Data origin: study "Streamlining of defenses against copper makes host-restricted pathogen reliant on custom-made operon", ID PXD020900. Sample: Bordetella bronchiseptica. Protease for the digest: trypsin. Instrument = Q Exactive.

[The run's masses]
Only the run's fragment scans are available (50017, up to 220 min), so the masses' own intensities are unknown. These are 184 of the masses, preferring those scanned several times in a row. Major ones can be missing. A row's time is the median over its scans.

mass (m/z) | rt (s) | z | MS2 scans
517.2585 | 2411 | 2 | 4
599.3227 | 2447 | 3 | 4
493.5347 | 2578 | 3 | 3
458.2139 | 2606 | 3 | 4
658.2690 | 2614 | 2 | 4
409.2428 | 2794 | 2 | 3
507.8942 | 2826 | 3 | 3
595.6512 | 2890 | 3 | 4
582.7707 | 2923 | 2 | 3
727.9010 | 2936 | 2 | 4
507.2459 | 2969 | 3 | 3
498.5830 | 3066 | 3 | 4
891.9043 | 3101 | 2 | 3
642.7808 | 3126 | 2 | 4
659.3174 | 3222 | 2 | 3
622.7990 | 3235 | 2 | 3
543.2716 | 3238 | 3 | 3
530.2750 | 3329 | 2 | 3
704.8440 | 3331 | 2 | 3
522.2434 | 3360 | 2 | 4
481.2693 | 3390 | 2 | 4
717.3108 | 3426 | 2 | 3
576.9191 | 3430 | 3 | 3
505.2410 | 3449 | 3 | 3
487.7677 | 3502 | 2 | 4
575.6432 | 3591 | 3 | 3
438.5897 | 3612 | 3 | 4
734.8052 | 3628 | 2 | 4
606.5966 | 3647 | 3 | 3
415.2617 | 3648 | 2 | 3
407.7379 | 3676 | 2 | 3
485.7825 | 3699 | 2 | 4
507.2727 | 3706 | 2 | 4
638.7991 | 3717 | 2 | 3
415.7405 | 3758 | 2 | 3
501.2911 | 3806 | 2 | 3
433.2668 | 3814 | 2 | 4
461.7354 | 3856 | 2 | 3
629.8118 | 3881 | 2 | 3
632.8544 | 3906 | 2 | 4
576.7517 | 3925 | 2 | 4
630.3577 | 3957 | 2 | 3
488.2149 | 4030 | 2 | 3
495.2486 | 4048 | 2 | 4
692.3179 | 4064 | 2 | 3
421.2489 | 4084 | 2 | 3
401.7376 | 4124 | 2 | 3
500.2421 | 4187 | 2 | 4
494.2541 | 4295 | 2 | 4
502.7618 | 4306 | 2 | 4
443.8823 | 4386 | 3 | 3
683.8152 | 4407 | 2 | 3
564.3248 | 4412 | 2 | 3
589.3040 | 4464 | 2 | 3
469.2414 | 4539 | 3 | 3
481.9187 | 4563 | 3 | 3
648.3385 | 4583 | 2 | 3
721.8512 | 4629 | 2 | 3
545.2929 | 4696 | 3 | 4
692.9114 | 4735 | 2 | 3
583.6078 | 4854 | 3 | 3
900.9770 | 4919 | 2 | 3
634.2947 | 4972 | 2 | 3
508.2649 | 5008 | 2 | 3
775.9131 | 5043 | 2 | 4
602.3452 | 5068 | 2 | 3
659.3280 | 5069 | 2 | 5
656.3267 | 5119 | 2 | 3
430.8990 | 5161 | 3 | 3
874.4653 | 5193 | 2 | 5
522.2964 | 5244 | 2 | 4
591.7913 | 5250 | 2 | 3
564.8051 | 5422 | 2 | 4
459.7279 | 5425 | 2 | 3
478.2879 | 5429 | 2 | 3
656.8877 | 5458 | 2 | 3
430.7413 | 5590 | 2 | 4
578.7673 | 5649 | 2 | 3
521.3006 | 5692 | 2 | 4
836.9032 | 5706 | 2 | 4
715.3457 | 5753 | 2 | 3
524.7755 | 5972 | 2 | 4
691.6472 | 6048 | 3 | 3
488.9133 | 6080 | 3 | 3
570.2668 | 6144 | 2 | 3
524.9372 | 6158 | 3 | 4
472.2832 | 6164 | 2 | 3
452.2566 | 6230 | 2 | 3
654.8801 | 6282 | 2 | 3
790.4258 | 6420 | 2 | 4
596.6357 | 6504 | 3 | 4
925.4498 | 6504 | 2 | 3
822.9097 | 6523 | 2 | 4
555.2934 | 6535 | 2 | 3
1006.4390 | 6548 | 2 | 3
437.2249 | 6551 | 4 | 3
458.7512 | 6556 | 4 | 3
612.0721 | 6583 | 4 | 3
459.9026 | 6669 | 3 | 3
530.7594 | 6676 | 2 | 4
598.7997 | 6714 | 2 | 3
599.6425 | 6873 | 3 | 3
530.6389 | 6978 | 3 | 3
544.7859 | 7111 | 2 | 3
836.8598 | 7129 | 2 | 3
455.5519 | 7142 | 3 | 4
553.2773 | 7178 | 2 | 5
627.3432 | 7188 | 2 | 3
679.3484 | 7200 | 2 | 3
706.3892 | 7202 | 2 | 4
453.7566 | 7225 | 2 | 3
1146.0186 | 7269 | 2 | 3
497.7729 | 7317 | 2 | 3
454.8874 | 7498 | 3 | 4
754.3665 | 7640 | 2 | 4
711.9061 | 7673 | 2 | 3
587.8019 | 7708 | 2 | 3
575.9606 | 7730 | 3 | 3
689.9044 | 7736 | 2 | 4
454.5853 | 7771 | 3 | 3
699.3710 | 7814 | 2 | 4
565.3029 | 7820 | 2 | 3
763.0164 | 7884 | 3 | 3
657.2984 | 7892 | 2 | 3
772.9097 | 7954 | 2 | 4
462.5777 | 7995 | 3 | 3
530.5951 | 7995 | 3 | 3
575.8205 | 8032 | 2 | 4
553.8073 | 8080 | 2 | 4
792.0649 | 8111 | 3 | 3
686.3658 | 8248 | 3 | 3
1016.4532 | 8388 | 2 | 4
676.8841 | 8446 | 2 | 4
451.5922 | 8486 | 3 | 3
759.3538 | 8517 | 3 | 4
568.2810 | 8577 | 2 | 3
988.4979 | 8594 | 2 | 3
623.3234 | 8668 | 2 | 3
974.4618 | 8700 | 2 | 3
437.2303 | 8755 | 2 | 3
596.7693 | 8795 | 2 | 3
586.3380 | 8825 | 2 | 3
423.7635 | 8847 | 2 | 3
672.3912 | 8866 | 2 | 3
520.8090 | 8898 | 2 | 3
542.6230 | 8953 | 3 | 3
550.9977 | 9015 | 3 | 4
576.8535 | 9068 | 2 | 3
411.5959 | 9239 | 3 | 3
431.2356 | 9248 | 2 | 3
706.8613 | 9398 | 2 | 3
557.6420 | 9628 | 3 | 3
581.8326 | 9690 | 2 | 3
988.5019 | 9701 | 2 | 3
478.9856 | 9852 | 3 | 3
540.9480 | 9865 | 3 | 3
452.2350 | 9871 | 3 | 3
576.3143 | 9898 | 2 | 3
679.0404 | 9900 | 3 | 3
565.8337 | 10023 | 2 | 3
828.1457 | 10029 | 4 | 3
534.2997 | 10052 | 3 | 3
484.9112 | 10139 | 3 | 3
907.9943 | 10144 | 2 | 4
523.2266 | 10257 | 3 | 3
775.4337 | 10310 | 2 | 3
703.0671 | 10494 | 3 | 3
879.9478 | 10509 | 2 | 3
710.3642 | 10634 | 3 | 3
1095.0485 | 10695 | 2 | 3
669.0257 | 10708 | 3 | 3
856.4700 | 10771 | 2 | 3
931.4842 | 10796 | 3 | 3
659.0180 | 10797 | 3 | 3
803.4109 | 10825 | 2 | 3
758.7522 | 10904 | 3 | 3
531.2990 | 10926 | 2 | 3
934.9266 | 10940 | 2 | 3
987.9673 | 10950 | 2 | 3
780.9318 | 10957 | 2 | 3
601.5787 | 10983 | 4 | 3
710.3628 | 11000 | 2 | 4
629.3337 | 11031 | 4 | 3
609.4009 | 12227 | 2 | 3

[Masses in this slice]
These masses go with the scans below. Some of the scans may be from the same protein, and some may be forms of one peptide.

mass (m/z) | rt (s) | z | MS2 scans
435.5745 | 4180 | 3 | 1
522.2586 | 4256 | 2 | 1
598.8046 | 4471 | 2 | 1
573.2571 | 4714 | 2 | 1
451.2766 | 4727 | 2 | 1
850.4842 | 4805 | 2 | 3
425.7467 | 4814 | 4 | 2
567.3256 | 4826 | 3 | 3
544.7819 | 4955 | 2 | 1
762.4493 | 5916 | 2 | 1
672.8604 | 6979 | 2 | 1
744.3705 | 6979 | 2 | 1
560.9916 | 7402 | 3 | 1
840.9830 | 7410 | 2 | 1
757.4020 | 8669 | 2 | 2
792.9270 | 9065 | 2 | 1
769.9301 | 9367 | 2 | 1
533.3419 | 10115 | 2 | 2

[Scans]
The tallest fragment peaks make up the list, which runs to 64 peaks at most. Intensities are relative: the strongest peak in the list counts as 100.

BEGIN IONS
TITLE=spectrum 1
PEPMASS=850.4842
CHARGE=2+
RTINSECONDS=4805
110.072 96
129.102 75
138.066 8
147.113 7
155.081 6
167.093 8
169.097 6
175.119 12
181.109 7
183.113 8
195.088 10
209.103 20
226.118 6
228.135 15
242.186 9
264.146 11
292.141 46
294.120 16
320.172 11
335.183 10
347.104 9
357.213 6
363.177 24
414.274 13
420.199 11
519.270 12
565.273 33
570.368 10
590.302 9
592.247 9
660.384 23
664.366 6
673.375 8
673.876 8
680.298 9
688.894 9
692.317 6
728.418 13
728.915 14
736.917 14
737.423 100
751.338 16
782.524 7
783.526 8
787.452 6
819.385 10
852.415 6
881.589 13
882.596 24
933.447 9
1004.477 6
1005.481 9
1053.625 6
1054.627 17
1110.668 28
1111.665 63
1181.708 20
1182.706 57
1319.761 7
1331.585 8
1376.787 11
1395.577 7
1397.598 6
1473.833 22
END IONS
Sequences that fit:
- GAVPGHAGGDVIVRPAVK (prob. 99%)
Source protein: Large ribosomal subunit protein uL3 (rplC, Q7WRC5)
Interpreted peaks: 110.072 is imm(H), 129.102 is y1-H2O, 147.113 is y1, 228.135 is b3, 292.141 is internal-PGH, 363.177 is internal-PGHA, 414.274 is y4, 420.199 is internal-PGHAG, 519.270 is b6, 570.368 is y5, 590.302 is b7, 728.418 is y15-NH3++, 728.915 is y15-NH3++ M+1, 736.917 is y15++, 782.524 is y7, 819.385 is b10, 881.589 is y8, 1053.625 is y10, 1110.668 is y11, 1181.708 is y12
Likely also present: LKDM(+15.99)EAM(+15.99)VADGGFER (2+, m/z 850.89): 175.119 is y1, 242.186 is b2, 357.213 is b3, 565.273 is y5, 680.298 is y6, 751.338 is y7

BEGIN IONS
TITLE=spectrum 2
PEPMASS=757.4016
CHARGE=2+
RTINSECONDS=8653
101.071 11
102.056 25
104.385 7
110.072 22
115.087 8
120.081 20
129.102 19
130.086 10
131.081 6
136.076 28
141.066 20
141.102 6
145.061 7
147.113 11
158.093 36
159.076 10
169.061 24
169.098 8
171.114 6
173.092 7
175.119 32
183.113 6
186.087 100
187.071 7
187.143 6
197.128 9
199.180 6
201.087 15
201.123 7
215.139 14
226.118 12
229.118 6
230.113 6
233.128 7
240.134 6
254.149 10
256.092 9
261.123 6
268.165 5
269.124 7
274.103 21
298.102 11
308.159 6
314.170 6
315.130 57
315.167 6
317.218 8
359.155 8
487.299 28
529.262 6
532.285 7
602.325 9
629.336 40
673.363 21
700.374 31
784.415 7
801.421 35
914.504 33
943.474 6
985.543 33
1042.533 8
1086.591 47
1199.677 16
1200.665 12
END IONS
Sequences that fit:
- NAELTALQADQALR (prob. 99%)
Source protein: PF11180 family protein (L490_1617, A0ABR4RE61)
Interpreted peaks: 101.071 is imm(Q), 102.056 is imm(E), 158.093 is a2, 159.076 is internal-AD-CO, 169.061 is b2-NH3, 173.092 is internal-TA, 175.119 is y1, 186.087 is b2, 187.071 is internal-AD, 187.143 is internal-LT-CO, 197.128 is internal-LT-H2O, 201.087 is internal-AE, 215.139 is internal-LT, 298.102 is b3-NH3, 314.170 is internal-AEL, 315.130 is b3, 487.299 is y4, 529.262 is b5, 602.325 is y5, 673.363 is y6, 700.374 is y13++, 801.421 is y7, 914.504 is y8, 985.543 is y9, 1086.591 is y10, 1199.677 is y11

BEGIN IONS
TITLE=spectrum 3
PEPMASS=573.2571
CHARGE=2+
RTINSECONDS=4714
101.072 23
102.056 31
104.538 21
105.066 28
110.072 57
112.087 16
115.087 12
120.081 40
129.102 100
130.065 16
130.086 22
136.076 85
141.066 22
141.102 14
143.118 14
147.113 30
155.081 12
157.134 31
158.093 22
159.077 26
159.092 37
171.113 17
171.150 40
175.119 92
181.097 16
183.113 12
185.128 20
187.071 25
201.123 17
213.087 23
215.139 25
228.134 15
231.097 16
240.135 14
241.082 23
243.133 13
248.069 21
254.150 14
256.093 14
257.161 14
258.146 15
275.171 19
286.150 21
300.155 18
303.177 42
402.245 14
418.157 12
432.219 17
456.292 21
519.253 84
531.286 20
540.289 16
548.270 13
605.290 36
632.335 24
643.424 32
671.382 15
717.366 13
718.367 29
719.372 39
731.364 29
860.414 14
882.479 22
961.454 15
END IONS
Sequences that fit:
- (-17.03)-QEADSLSEQR (prob. 99%)
Source protein: PF11180 family protein (L490_1617, A0ABR4RE61)
Interpreted peaks: 101.072 is imm(Q), 102.056 is imm(E), 112.087 is imm(R-NH3), 158.093 is y1-NH3, 175.119 is y1, 213.087 is a2, 241.082 is b2, 286.150 is y2-NH3, 303.177 is y2, 432.219 is y3, 519.253 is y4, 632.335 is y5, 719.372 is y6

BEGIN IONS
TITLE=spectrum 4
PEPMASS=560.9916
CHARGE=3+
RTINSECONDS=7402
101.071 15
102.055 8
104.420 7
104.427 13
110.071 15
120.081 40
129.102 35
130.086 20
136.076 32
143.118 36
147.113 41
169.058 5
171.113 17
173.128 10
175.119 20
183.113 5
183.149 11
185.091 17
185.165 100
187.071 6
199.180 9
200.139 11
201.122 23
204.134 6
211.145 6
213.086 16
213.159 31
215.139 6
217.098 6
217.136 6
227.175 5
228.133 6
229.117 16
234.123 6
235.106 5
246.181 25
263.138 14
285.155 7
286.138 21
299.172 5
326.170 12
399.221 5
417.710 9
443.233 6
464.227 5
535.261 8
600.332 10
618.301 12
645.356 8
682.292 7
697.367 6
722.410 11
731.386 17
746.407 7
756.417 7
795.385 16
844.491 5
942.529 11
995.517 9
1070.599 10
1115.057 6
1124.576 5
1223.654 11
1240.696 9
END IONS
Sequences that fit:
- VIVEGLQSVRPGAEVK (prob. 90%)
Source protein: Acriflavine resistance protein A (acrA, A0ABR4RF11)
Interpreted peaks: 101.071 is imm(Q), 102.055 is imm(E), 129.102 is y1-H2O, 130.086 is y1-NH3, 147.113 is y1, 185.165 is a2, 213.159 is b2, 246.181 is y2, 286.138 is internal-VEG, 299.172 is internal-GLQ, 399.221 is internal-IVEG, 600.332 is y6, 645.356 is b13-NH3++, 722.410 is b7-NH3, 942.529 is y9, 1070.599 is y10, 1240.696 is y12

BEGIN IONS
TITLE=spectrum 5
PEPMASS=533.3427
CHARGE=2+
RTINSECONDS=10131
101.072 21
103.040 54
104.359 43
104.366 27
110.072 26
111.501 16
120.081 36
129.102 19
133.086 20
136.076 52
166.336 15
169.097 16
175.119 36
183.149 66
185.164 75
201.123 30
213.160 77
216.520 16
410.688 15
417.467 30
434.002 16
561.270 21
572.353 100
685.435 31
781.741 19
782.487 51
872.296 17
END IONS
Sequences that fit:
- VLAPIGGIIGR (prob. 99%)
Source protein: Acriflavine resistance protein A (acrA, A0ABR4RF11)
Interpreted peaks: 175.119 is y1, 185.164 is a2, 213.160 is b2, 572.353 is y6, 685.435 is y7, 782.487 is y8

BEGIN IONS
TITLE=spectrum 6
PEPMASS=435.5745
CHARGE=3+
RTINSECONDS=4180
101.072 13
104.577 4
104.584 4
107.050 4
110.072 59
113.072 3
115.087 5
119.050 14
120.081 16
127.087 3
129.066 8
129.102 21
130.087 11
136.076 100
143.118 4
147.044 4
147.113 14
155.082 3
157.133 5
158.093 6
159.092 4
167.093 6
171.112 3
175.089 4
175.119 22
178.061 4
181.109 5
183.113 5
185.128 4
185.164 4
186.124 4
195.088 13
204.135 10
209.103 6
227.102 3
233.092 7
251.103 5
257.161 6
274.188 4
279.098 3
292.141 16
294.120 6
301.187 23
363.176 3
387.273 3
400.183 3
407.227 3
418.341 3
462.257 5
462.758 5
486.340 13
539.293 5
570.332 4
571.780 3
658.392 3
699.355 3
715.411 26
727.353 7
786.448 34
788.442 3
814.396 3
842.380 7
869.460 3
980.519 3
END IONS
Against scan 1, this peptide measures about 395.25 Da lighter. Shifted by that mass: that scan's y5 to 175.119 (y1 here), y7 to 387.273 (y3 here), y8 to 486.340 (y4 here), y11 to 715.411 (y7 here), y12 to 786.448 (y8 here).
Sequences that fit:
- GAVPGHAGGDVIVR (prob. 99%)
Source protein: Large ribosomal subunit protein uL3 (rplC, Q7WRC5)
Interpreted peaks: 101.072 is a2, 110.072 is imm(H), 129.066 is b2, 158.093 is y1-NH3, 175.119 is y1, 257.161 is y2-NH3, 274.188 is y2, 292.141 is internal-PGH, 301.187 is y5++, 363.176 is internal-PGHA, 387.273 is y3, 462.257 is y9++, 462.758 is y9++ M+1, 486.340 is y4, 539.293 is y11++, 658.392 is y6, 715.411 is y7, 786.448 is y8

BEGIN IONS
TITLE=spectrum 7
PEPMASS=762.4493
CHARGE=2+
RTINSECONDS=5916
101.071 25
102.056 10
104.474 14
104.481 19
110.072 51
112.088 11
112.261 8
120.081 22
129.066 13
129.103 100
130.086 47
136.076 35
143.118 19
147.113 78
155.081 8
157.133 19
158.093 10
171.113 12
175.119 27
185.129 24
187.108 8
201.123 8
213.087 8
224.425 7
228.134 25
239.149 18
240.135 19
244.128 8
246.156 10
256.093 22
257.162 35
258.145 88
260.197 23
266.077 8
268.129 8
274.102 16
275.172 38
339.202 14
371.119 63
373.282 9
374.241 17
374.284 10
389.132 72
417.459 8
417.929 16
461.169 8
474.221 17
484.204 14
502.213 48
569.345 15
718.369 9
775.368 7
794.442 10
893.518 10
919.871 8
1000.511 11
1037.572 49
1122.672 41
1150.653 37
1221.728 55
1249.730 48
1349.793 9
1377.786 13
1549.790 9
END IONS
Sequences that fit:
- IAEVRPQVSGIVQK (prob. 99%)
Source protein: Acriflavine resistance protein A (acrA, A0ABR4RF11)
Interpreted peaks: 101.071 is imm(Q), 102.056 is imm(E), 112.088 is imm(R-NH3), 129.103 is y1-H2O, 130.086 is y1-NH3, 147.113 is y1, 157.133 is a2, 185.129 is b2, 244.128 is internal-VSG, 257.162 is y2-H2O, 258.145 is y2-NH3, 275.172 is y2, 374.241 is y3, 569.345 is b5, 794.442 is b7, 893.518 is b8, 1037.572 is b10, 1150.653 is b11, 1221.728 is a12, 1249.730 is b12, 1349.793 is a13, 1377.786 is b13

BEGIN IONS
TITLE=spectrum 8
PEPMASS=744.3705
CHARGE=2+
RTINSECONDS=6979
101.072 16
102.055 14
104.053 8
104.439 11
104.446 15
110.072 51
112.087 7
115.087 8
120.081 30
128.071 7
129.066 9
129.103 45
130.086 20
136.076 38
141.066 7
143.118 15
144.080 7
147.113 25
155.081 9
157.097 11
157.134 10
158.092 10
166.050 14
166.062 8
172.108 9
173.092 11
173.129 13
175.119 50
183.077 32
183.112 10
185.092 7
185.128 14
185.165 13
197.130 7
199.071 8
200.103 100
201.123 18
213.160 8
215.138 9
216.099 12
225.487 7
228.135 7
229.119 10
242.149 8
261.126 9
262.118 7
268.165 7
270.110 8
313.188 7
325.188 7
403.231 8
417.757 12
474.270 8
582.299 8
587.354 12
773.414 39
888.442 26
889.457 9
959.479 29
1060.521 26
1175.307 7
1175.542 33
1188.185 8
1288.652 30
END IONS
Sequences that fit:
- AQLDTADGEIAVER (prob. 99%)
Source protein: N-acetyltransferase YedL (L490_4173, A0ABR4RIU9)
Interpreted peaks: 101.072 is imm(Q), 102.055 is imm(E), 112.087 is imm(R-NH3), 155.081 is internal-TA-H2O, 157.134 is internal-IA-CO, 158.092 is y1-NH3, 172.108 is a2, 173.092 is internal-TA, 175.119 is y1, 183.077 is b2-NH3, 185.128 is internal-IA, 200.103 is b2, 201.123 is internal-LD-CO, 229.119 is internal-LD, 242.149 is internal-QL, 313.188 is b3, 403.231 is y3, 474.270 is y4, 582.299 is b6-H2O, 587.354 is y5, 773.414 is y7, 888.442 is y8, 959.479 is y9, 1060.521 is y10, 1175.542 is y11, 1288.652 is y12

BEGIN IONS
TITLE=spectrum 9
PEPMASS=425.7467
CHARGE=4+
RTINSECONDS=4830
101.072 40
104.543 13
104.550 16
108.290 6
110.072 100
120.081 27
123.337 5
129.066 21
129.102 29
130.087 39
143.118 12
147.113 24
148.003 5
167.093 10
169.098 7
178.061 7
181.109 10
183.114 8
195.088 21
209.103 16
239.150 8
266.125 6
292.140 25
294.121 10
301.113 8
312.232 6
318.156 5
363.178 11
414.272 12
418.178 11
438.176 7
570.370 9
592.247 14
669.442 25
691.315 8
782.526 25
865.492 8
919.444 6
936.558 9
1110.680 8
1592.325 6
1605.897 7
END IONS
The same neutral mass as scan 1, at another charge and at about the same time. Shared peaks include that scan's y1, y4, y5 and y7.
Sequences that fit:
- GAVPGHAGGDVIVRPAVK (prob. 90%)
Source protein: Large ribosomal subunit protein uL3 (rplC, Q7WRC5)
Interpreted peaks: 101.072 is a2, 110.072 is imm(H), 129.066 is b2, 129.102 is y1-H2O, 130.087 is y1-NH3, 147.113 is y1, 167.093 is internal-GH-CO, 169.098 is internal-PA, 181.109 is internal-HA-CO, 195.088 is internal-GH, 209.103 is internal-HA, 266.125 is internal-GHA, 292.140 is internal-PGH, 301.113 is internal-AGGD, 363.178 is internal-PGHA, 414.272 is y4, 570.370 is y5, 669.442 is y6, 782.526 is y7

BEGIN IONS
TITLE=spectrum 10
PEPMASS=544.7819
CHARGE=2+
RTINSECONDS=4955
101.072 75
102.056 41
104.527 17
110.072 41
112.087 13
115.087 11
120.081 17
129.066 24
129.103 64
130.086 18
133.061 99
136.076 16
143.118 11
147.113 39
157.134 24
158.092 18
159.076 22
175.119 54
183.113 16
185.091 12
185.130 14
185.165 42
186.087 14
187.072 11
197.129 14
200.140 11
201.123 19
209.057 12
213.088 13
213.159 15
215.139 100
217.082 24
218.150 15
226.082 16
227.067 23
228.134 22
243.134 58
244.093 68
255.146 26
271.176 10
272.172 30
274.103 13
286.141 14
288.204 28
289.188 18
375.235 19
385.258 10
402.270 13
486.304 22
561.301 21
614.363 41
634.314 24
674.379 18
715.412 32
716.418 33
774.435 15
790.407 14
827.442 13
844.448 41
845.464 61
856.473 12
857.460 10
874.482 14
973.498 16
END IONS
Sequences that fit:
- DQASADVLAAK (prob. 99%)
Source protein: Acriflavine resistance protein A (acrA, A0ABR4RF11)
Interpreted peaks: 101.072 is imm(Q), 129.103 is y1-H2O, 130.086 is y1-NH3, 147.113 is y1, 200.140 is y2-H2O, 201.123 is y2-NH3, 218.150 is y2, 226.082 is b2-H2O, 227.067 is b2-NH3, 244.093 is b2, 271.176 is y3-H2O, 289.188 is y3, 402.270 is y4, 774.435 is y8
Likely also present: LEETGATLPR (2+, m/z 543.79): 175.119 is y1, 243.134 is b2, 272.172 is y2, 385.258 is y3, 486.304 is y4, 614.363 is y6, 715.412 is y7, 844.448 is y8, 973.498 is y9

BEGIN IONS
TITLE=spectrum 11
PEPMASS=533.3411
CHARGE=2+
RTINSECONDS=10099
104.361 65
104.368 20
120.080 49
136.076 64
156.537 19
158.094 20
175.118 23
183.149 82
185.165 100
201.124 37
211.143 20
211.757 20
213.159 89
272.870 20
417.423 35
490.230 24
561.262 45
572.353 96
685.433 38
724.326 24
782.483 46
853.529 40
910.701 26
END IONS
The same precursor as scan 5. Shared peaks include scan 5's b2, y1, y6, y7 and y8.
Sequences that fit:
- VLAPIGGIIGR (prob. 99%)
Source protein: Acriflavine resistance protein A (acrA, A0ABR4RF11)
Interpreted peaks: 158.094 is y1-NH3, 175.118 is y1, 183.149 is internal-PI-CO, 185.165 is a2, 211.143 is internal-PI, 213.159 is b2, 572.353 is y6, 685.433 is y7, 782.483 is y8, 853.529 is y9

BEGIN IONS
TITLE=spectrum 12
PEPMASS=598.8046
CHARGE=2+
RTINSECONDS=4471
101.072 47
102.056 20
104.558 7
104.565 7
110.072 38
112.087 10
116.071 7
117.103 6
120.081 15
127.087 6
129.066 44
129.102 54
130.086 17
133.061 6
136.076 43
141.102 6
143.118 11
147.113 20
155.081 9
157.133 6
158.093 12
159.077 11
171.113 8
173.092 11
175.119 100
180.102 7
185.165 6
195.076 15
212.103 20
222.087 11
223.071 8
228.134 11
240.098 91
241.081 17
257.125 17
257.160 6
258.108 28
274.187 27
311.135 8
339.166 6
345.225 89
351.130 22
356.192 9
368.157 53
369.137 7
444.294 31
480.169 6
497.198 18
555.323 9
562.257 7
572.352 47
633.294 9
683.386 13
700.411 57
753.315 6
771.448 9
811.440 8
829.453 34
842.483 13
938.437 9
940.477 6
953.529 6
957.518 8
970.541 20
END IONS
Sequences that fit:
- (-17.03)-QQQEQQVAVR (prob. 99%)
Source protein: PF11180 family protein (L490_1617, A0ABR4RE61)
Interpreted peaks: 101.072 is imm(Q), 102.056 is imm(E), 112.087 is imm(R-NH3), 143.118 is internal-VA-CO, 158.093 is y1-NH3, 171.113 is internal-VA, 175.119 is y1, 212.103 is a2, 222.087 is b2-H2O, 223.071 is b2-NH3, 240.098 is b2, 257.125 is internal-QQ, 257.160 is y2-NH3, 258.108 is internal-QE, 274.187 is y2, 345.225 is y3, 351.130 is b3-NH3, 368.157 is b3, 444.294 is y4, 480.169 is b4-NH3, 497.198 is b4, 555.323 is y5-NH3, 572.352 is y5, 683.386 is y6-NH3, 700.411 is y6, 753.315 is b6, 811.440 is y7-H2O, 829.453 is y7, 940.477 is y8-NH3, 957.518 is y8
Likely also present: VQQAAAALAQAR (2+, m/z 599.34): 228.134 is b2, 356.192 is b3, 771.448 is y8, 842.483 is y9, 970.541 is y10

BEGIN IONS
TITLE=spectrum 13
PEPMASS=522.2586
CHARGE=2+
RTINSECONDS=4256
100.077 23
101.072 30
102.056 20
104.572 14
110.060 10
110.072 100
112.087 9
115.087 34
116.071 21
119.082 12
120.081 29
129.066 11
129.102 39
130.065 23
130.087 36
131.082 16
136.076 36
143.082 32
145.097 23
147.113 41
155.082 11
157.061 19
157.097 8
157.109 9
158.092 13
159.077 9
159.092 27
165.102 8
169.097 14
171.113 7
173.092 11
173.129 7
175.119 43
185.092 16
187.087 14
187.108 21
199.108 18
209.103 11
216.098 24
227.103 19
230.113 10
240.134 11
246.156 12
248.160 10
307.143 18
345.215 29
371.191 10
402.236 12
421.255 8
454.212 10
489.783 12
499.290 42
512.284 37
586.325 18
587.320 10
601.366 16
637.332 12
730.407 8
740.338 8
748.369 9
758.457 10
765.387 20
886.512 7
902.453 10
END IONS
Sequences that fit:
- AAEWSPPASK (prob. 90%)
Source protein: Acriflavine resistance protein A (acrA, A0ABR4RF11)
Interpreted peaks: 102.056 is imm(E), 115.087 is a2, 129.102 is y1-H2O, 130.087 is y1-NH3, 143.082 is b2, 147.113 is y1, 159.092 is imm(W), 402.236 is y4, 499.290 is y5, 586.325 is y6

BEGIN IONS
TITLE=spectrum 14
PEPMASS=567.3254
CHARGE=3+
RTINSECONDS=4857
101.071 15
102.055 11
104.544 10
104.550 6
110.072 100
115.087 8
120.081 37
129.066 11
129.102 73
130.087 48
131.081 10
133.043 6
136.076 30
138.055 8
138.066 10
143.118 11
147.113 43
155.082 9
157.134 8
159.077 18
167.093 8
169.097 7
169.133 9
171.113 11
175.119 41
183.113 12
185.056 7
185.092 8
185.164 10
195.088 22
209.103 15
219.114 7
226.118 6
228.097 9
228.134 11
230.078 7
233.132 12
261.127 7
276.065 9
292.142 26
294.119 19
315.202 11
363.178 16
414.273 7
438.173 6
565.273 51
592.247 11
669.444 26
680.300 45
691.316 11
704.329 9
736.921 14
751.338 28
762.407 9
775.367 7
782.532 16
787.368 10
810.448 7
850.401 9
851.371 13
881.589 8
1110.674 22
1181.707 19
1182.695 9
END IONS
The same neutral mass as scan 1, at another charge. Recurring here: scan 1's b3, y1, y4, y7, y8, y11, y12 and y15++.
Sequences that fit:
- GAVPGHAGGDVIVRPAVK (prob. 99%)
Source protein: Large ribosomal subunit protein uL3 (rplC, Q7WRC5)
Interpreted peaks: 101.071 is a2, 110.072 is imm(H), 129.066 is b2, 129.102 is y1-H2O, 130.087 is y1-NH3, 147.113 is y1, 228.134 is b3, 230.078 is internal-GGD, 292.142 is internal-PGH, 363.178 is internal-PGHA, 414.273 is y4, 669.444 is y6, 736.921 is y15++, 782.532 is y7, 881.589 is y8, 1110.674 is y11, 1181.707 is y12
Likely also present: LKDM(+15.99)EAM(+15.99)VADGGFER (3+, m/z 567.59): 175.119 is y1, 565.273 is y5, 680.300 is y6, 704.329 is b6, 751.338 is y7, 851.371 is b7

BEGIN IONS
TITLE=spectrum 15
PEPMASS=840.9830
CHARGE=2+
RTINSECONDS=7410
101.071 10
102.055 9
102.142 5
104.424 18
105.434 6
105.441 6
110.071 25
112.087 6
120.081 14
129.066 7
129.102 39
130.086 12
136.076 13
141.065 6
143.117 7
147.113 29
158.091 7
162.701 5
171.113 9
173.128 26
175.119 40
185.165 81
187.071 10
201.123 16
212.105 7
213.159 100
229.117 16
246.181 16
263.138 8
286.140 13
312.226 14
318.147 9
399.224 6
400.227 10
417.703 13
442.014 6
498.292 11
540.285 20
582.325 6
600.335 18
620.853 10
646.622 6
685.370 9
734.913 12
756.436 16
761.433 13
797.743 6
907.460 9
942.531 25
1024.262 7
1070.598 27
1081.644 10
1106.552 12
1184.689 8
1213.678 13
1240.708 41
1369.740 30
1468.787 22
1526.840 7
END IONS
Same neutral mass as scan 4, in a different charge state and at about the same time. The peaks in common include scan 4's b2, y1, y2, y6, y9, y10 and y12.
Sequences that fit:
- VIVEGLQSVRPGAEVK (prob. 99%)
Source protein: Acriflavine resistance protein A (acrA, A0ABR4RF11)
Interpreted peaks: 101.071 is imm(Q), 102.055 is imm(E), 112.087 is imm(R-NH3), 129.066 is internal-GA, 129.102 is y1-H2O, 130.086 is y1-NH3, 143.117 is internal-GL-CO, 147.113 is y1, 171.113 is internal-GL, 185.165 is a2, 187.071 is internal-EG, 201.123 is internal-VE-CO, 213.159 is b2, 229.117 is internal-VE, 246.181 is y2, 286.140 is internal-VEG, 312.226 is b3, 399.224 is internal-IVEG, 498.292 is b5, 582.325 is y6-H2O, 600.335 is y6, 620.853 is y12++, 685.370 is y13++, 734.913 is y14++, 756.436 is y7, 942.531 is y9, 1070.598 is y10, 1081.644 is b10, 1240.708 is y12, 1369.740 is y13, 1468.787 is y14

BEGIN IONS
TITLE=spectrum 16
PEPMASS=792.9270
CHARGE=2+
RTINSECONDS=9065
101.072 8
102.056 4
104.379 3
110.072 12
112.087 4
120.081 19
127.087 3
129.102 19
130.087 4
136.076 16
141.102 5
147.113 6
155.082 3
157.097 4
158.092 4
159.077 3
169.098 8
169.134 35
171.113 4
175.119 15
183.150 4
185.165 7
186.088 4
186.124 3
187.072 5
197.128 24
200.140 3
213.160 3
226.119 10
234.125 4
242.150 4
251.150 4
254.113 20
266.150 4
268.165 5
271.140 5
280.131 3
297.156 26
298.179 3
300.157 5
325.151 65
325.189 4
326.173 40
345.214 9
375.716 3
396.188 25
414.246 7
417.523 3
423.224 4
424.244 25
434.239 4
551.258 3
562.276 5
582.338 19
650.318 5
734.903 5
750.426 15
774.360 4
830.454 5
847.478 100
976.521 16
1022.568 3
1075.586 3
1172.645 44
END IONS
Sequences that fit:
- QAAAAPVEPPAPAPAAR (prob. 99%)
Source protein: PF11180 family protein (L490_1617, A0ABR4RE61)
Interpreted peaks: 101.072 is a1, 102.056 is imm(E), 112.087 is imm(R-NH3), 141.102 is internal-AP-CO, 158.092 is y1-NH3, 169.098 is internal-AP, 169.134 is internal-PV-CO, 175.119 is y1, 197.128 is internal-PV, 254.113 is b3-NH3, 266.150 is internal-PPA, 268.165 is internal-APV, 271.140 is b3, 325.151 is b4-NH3, 326.173 is internal-PVE, 375.716 is y8++, 396.188 is b5-NH3, 414.246 is y4, 423.224 is internal-PVEP, 424.244 is y9++, 434.239 is internal-PPAPA, 582.338 is y6, 750.426 is y8, 830.454 is y9-NH3, 847.478 is y9, 976.521 is y10, 1075.586 is y11, 1172.645 is y12

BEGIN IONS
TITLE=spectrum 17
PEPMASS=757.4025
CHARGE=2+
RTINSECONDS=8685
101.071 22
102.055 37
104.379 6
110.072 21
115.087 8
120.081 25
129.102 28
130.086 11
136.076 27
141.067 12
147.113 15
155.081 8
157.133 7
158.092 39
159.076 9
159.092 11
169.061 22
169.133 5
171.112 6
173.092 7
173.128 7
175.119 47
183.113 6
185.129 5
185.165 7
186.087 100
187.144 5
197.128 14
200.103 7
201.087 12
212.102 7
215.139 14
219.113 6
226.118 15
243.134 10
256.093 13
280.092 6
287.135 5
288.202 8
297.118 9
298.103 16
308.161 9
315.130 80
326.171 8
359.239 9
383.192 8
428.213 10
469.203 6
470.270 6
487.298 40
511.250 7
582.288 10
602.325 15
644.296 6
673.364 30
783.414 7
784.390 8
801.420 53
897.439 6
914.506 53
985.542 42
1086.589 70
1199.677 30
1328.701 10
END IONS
Same precursor as scan 2. Shared peaks include that scan's y4, y5, y6, y7, y8, y9, y10 and y11.
Sequences that fit:
- NAELTALQADQALR (prob. 99%)
Source protein: PF11180 family protein (L490_1617, A0ABR4RE61)
Interpreted peaks: 101.071 is imm(Q), 102.055 is imm(E), 155.081 is internal-TA-H2O, 157.133 is internal-AL-CO, 158.092 is a2, 169.061 is b2-NH3, 173.092 is internal-TA, 175.119 is y1, 185.129 is internal-AL, 186.087 is b2, 187.144 is internal-LT-CO, 197.128 is internal-LT-H2O, 200.103 is internal-QA, 201.087 is internal-AE, 215.139 is internal-LT, 243.134 is internal-EL, 287.135 is a3, 288.202 is y2, 297.118 is b3-H2O, 298.103 is b3-NH3, 315.130 is b3, 359.239 is y3, 428.213 is b4, 470.270 is y4-NH3, 487.298 is y4, 511.250 is b5-H2O, 582.288 is b6-H2O, 602.325 is y5, 673.364 is y6, 783.414 is y7-H2O, 784.390 is y7-NH3, 801.420 is y7, 914.506 is y8, 985.542 is y9, 1086.589 is y10, 1199.677 is y11

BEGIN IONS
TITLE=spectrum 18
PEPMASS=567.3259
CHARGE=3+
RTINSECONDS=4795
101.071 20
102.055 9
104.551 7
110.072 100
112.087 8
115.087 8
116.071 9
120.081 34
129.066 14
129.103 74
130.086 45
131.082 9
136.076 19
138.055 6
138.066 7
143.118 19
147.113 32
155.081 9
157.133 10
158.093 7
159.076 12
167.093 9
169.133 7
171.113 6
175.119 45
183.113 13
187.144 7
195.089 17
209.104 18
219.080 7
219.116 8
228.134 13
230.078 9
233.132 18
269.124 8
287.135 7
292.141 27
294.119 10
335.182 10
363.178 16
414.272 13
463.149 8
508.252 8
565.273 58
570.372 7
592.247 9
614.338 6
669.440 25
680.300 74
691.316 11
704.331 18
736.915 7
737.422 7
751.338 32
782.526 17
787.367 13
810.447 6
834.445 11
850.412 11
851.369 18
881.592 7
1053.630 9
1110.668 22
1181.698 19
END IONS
Same precursor as scan 14. The peaks in common include scan 14's y1, y4, y6, y7, y8, y11, y12 and y15++.
Sequences that fit:
- GAVPGHAGGDVIVRPAVK (prob. 99%)
Source protein: Large ribosomal subunit protein uL3 (rplC, Q7WRC5)
Interpreted peaks: 101.071 is a2, 110.072 is imm(H), 112.087 is imm(R-NH3), 129.066 is b2, 129.103 is y1-H2O, 130.086 is y1-NH3, 147.113 is y1, 228.134 is b3, 230.078 is internal-GGD, 292.141 is internal-PGH, 363.178 is internal-PGHA, 414.272 is y4, 570.372 is y5, 669.440 is y6, 736.915 is y15++, 737.422 is y15++ M+1, 782.526 is y7, 881.592 is y8, 1053.630 is y10, 1110.668 is y11, 1181.698 is y12
Likely also present: LKDM(+15.99)EAM(+15.99)VADGGFER (3+, m/z 567.59): 175.119 is y1, 508.252 is y4, 565.273 is y5, 680.300 is y6, 704.331 is b6, 751.338 is y7, 851.369 is b7

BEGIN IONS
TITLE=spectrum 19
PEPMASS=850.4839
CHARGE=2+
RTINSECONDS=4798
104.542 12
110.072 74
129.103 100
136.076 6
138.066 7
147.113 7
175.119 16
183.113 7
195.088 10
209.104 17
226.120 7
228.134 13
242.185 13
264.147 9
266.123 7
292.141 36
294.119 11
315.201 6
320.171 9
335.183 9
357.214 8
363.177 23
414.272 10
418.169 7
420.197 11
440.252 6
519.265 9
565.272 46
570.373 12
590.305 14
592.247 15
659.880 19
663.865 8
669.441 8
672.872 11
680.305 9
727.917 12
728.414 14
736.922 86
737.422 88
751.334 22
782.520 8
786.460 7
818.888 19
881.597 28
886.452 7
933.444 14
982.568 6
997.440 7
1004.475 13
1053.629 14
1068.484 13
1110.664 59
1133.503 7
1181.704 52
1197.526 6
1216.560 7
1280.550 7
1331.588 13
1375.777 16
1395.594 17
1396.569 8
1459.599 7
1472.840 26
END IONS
The same precursor as scan 1 and at about the same time. Shared peaks include that scan's y1, y4, y5, y7, y8, y11, y12 and y15++.
Sequences that fit:
- GAVPGHAGGDVIVRPAVK (prob. 99%)
Source protein: Large ribosomal subunit protein uL3 (rplC, Q7WRC5)
Interpreted peaks: 110.072 is imm(H), 129.103 is y1-H2O, 147.113 is y1, 195.088 is internal-GH, 209.104 is internal-HA, 228.134 is b3, 266.123 is internal-GHA, 292.141 is internal-PGH, 363.177 is internal-PGHA, 414.272 is y4, 420.197 is internal-PGHAG, 519.265 is b6, 570.373 is y5, 590.305 is b7, 659.880 is y13++, 669.441 is y6, 727.917 is y15-H2O++, 728.414 is y15-NH3++, 736.922 is y15++, 737.422 is y15++ M+1, 782.520 is y7, 786.460 is y16++, 881.597 is y8, 1110.664 is y11, 1181.704 is y12, 1375.777 is y14, 1472.840 is y15
Likely also present: LKDM(+15.99)EAM(+15.99)VADGGFER (2+, m/z 850.89): 175.119 is y1, 242.185 is b2, 357.214 is b3, 565.272 is y5, 680.305 is y6, 751.334 is y7, 997.440 is y9, 1068.484 is y10, 1197.526 is y11

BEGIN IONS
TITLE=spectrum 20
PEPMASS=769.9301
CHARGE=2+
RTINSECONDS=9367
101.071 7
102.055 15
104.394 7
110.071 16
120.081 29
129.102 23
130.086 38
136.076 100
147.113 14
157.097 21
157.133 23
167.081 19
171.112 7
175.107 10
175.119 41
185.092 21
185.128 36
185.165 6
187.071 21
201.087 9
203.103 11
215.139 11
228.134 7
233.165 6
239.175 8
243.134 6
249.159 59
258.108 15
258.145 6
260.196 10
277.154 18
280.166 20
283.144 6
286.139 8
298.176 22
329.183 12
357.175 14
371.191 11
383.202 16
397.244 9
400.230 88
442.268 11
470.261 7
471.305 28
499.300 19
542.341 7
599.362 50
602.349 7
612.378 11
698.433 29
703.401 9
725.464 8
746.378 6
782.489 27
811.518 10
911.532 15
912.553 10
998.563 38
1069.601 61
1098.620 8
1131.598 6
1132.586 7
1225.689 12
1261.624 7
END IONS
Sequences that fit:
- LAEGVASEGLLVPQR (prob. 99%)
Source protein: Acriflavine resistance protein A (acrA, A0ABR4RF11)
Interpreted peaks: 101.071 is imm(Q), 102.055 is imm(E), 157.133 is a2, 175.119 is y1, 185.128 is b2, 228.134 is internal-GVA, 258.108 is internal-AEG, 258.145 is internal-VAS, 286.139 is internal-EGV, 357.175 is internal-AEGV, 371.191 is b4, 383.202 is y3-NH3, 400.230 is y3, 442.268 is a5, 470.261 is b5, 499.300 is y4, 612.378 is y5, 725.464 is y6, 782.489 is y7, 911.532 is y8, 998.563 is y9, 1069.601 is y10, 1225.689 is y12
Likely also present: TTPSIVAYM(+15.99)DDGETLVGAPAKR (3+, m/z 770.05): 203.103 is b2, 471.305 is y4, 542.341 is y5, 599.362 is y6, 698.433 is y7, 811.518 is y8, 1098.620 is y11

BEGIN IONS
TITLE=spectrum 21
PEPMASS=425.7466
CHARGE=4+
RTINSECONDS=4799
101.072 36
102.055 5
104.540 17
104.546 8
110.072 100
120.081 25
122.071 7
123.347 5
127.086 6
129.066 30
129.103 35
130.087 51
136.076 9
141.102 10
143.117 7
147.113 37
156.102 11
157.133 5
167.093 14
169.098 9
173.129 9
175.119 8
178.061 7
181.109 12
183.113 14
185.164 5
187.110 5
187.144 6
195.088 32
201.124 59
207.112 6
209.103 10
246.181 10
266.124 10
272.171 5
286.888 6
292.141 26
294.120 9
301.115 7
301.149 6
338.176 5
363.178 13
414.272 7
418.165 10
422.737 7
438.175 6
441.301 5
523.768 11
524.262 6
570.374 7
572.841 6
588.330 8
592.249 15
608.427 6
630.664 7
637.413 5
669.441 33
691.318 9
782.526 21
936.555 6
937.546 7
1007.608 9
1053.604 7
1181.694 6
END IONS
The same precursor as scan 9. Recurring here: scan 9's b2, y1, y4, y5, y6 and y7.
Sequences that fit:
- GAVPGHAGGDVIVRPAVK (prob. 99%)
Source protein: Large ribosomal subunit protein uL3 (rplC, Q7WRC5)
Interpreted peaks: 101.072 is a2, 110.072 is imm(H), 129.066 is b2, 129.103 is y1-H2O, 130.087 is y1-NH3, 147.113 is y1, 246.181 is y2, 266.124 is internal-GHA, 292.141 is internal-PGH, 301.115 is internal-AGGD, 363.178 is internal-PGHA, 414.272 is y4, 441.301 is y8++, 570.374 is y5, 669.441 is y6, 782.526 is y7, 1181.694 is y12

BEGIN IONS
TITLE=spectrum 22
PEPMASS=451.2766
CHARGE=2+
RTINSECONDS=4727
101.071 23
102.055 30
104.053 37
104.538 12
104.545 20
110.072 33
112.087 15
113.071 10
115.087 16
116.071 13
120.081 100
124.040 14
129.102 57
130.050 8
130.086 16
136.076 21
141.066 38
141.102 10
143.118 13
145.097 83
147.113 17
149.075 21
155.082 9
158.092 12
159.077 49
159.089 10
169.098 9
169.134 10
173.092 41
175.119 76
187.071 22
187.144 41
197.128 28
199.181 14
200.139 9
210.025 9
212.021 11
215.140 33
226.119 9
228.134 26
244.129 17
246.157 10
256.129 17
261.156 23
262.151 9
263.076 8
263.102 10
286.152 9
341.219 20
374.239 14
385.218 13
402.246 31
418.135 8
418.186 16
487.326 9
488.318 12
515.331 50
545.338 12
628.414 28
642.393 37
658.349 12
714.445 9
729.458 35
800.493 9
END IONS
Sequences that fit:
- TATLLVQR (prob. 99%)
Source protein: Acriflavine resistance protein A (acrA, A0ABR4RF11)
Interpreted peaks: 101.071 is imm(Q), 112.087 is imm(R-NH3), 145.097 is a2, 155.082 is b2-H2O, 158.092 is y1-NH3, 173.092 is b2, 175.119 is y1, 256.129 is b3-H2O, 286.152 is y2-NH3, 341.219 is internal-LVQ, 385.218 is y3-NH3, 402.246 is y3, 515.331 is y4, 628.414 is y5, 729.458 is y6, 800.493 is y7

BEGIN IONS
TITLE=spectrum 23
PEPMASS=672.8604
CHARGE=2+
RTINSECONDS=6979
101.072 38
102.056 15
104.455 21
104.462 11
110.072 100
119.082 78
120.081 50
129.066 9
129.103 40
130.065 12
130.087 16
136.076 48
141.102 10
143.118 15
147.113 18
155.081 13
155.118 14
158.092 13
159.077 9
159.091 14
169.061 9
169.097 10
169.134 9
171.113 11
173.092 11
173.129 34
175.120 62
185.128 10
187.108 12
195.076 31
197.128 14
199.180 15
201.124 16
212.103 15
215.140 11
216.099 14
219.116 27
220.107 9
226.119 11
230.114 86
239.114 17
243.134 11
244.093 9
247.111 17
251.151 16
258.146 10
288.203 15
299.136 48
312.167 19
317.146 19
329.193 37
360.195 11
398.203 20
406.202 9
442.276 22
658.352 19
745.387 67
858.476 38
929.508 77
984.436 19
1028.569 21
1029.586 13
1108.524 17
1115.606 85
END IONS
Sequences that fit:
- TQSVALSSELPGR (prob. 99%)
Source protein: Acriflavine resistance protein A (acrA, A0ABR4RF11)
Interpreted peaks: 101.072 is imm(Q), 102.056 is imm(E), 143.118 is internal-VA-CO, 155.081 is internal-PG, 158.092 is y1-NH3, 169.097 is internal-SV-H2O, 171.113 is internal-VA, 173.129 is internal-LS-CO, 175.120 is y1, 185.128 is internal-AL, 187.108 is internal-SV, 201.124 is internal-LS, 212.103 is b2-H2O, 215.140 is internal-EL-CO, 216.099 is internal-QS, 230.114 is b2, 243.134 is internal-EL, 258.146 is internal-SVA, 299.136 is b3-H2O, 312.167 is y3-NH3, 317.146 is b3, 329.193 is y3, 398.203 is b4-H2O, 442.276 is y4, 658.352 is y6, 745.387 is y7, 858.476 is y8, 929.508 is y9, 1028.569 is y10, 1115.606 is y11

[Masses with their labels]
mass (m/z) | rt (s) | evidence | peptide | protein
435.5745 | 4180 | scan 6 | GAVPGHAGGDVIVR | rplC
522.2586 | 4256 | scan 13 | AAEWSPPASK | acrA
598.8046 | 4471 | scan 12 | (-17.03)-QQQEQQVAVR | PF11180 family protein (A0ABR4RE61)
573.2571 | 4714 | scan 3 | (-17.03)-QEADSLSEQR | PF11180 family protein (A0ABR4RE61)
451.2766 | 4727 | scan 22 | TATLLVQR | acrA
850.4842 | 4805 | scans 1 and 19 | GAVPGHAGGDVIVRPAVK | rplC
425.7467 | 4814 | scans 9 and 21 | GAVPGHAGGDVIVRPAVK | rplC
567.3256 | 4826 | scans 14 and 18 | GAVPGHAGGDVIVRPAVK | rplC
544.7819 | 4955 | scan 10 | DQASADVLAAK | acrA
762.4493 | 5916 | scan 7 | IAEVRPQVSGIVQK | acrA
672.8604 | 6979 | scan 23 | TQSVALSSELPGR | acrA
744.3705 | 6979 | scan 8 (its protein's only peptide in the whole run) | AQLDTADGEIAVER | N-acetyltransferase YedL (A0ABR4RIU9) (rests on one peptide)
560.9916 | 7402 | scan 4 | VIVEGLQSVRPGAEVK | acrA
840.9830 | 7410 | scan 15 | VIVEGLQSVRPGAEVK | acrA
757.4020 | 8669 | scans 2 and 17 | NAELTALQADQALR | PF11180 family protein (A0ABR4RE61)
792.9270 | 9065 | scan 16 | QAAAAPVEPPAPAPAAR | PF11180 family protein (A0ABR4RE61)
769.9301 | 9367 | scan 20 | LAEGVASEGLLVPQR | acrA
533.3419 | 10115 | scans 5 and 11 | VLAPIGGIIGR | acrA

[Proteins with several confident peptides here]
- Scans 1, 6, 9, 14, 18, 19 and 21: 2 peptides of Large ribosomal subunit protein uL3 (rplC, Q7WRC5). These scans cover residues 209-226 of its 233 residues.
- Scans 2, 3, 12, 16 and 17: 4 peptides of PF11180 family protein (L490_1617, A0ABR4RE61). These scans cover residues 43-59, 161-184 and 190-199 of its 231 residues.
- Scans 4, 5, 7, 10, 11, 13, 15, 20, 22 and 23: 8 peptides of Acriflavine resistance protein A (acrA, A0ABR4RF11). These scans cover residues 48-60, 66-79, 122-129, 152-162, 177-187, 300-314 and 362-387 of its 396 residues.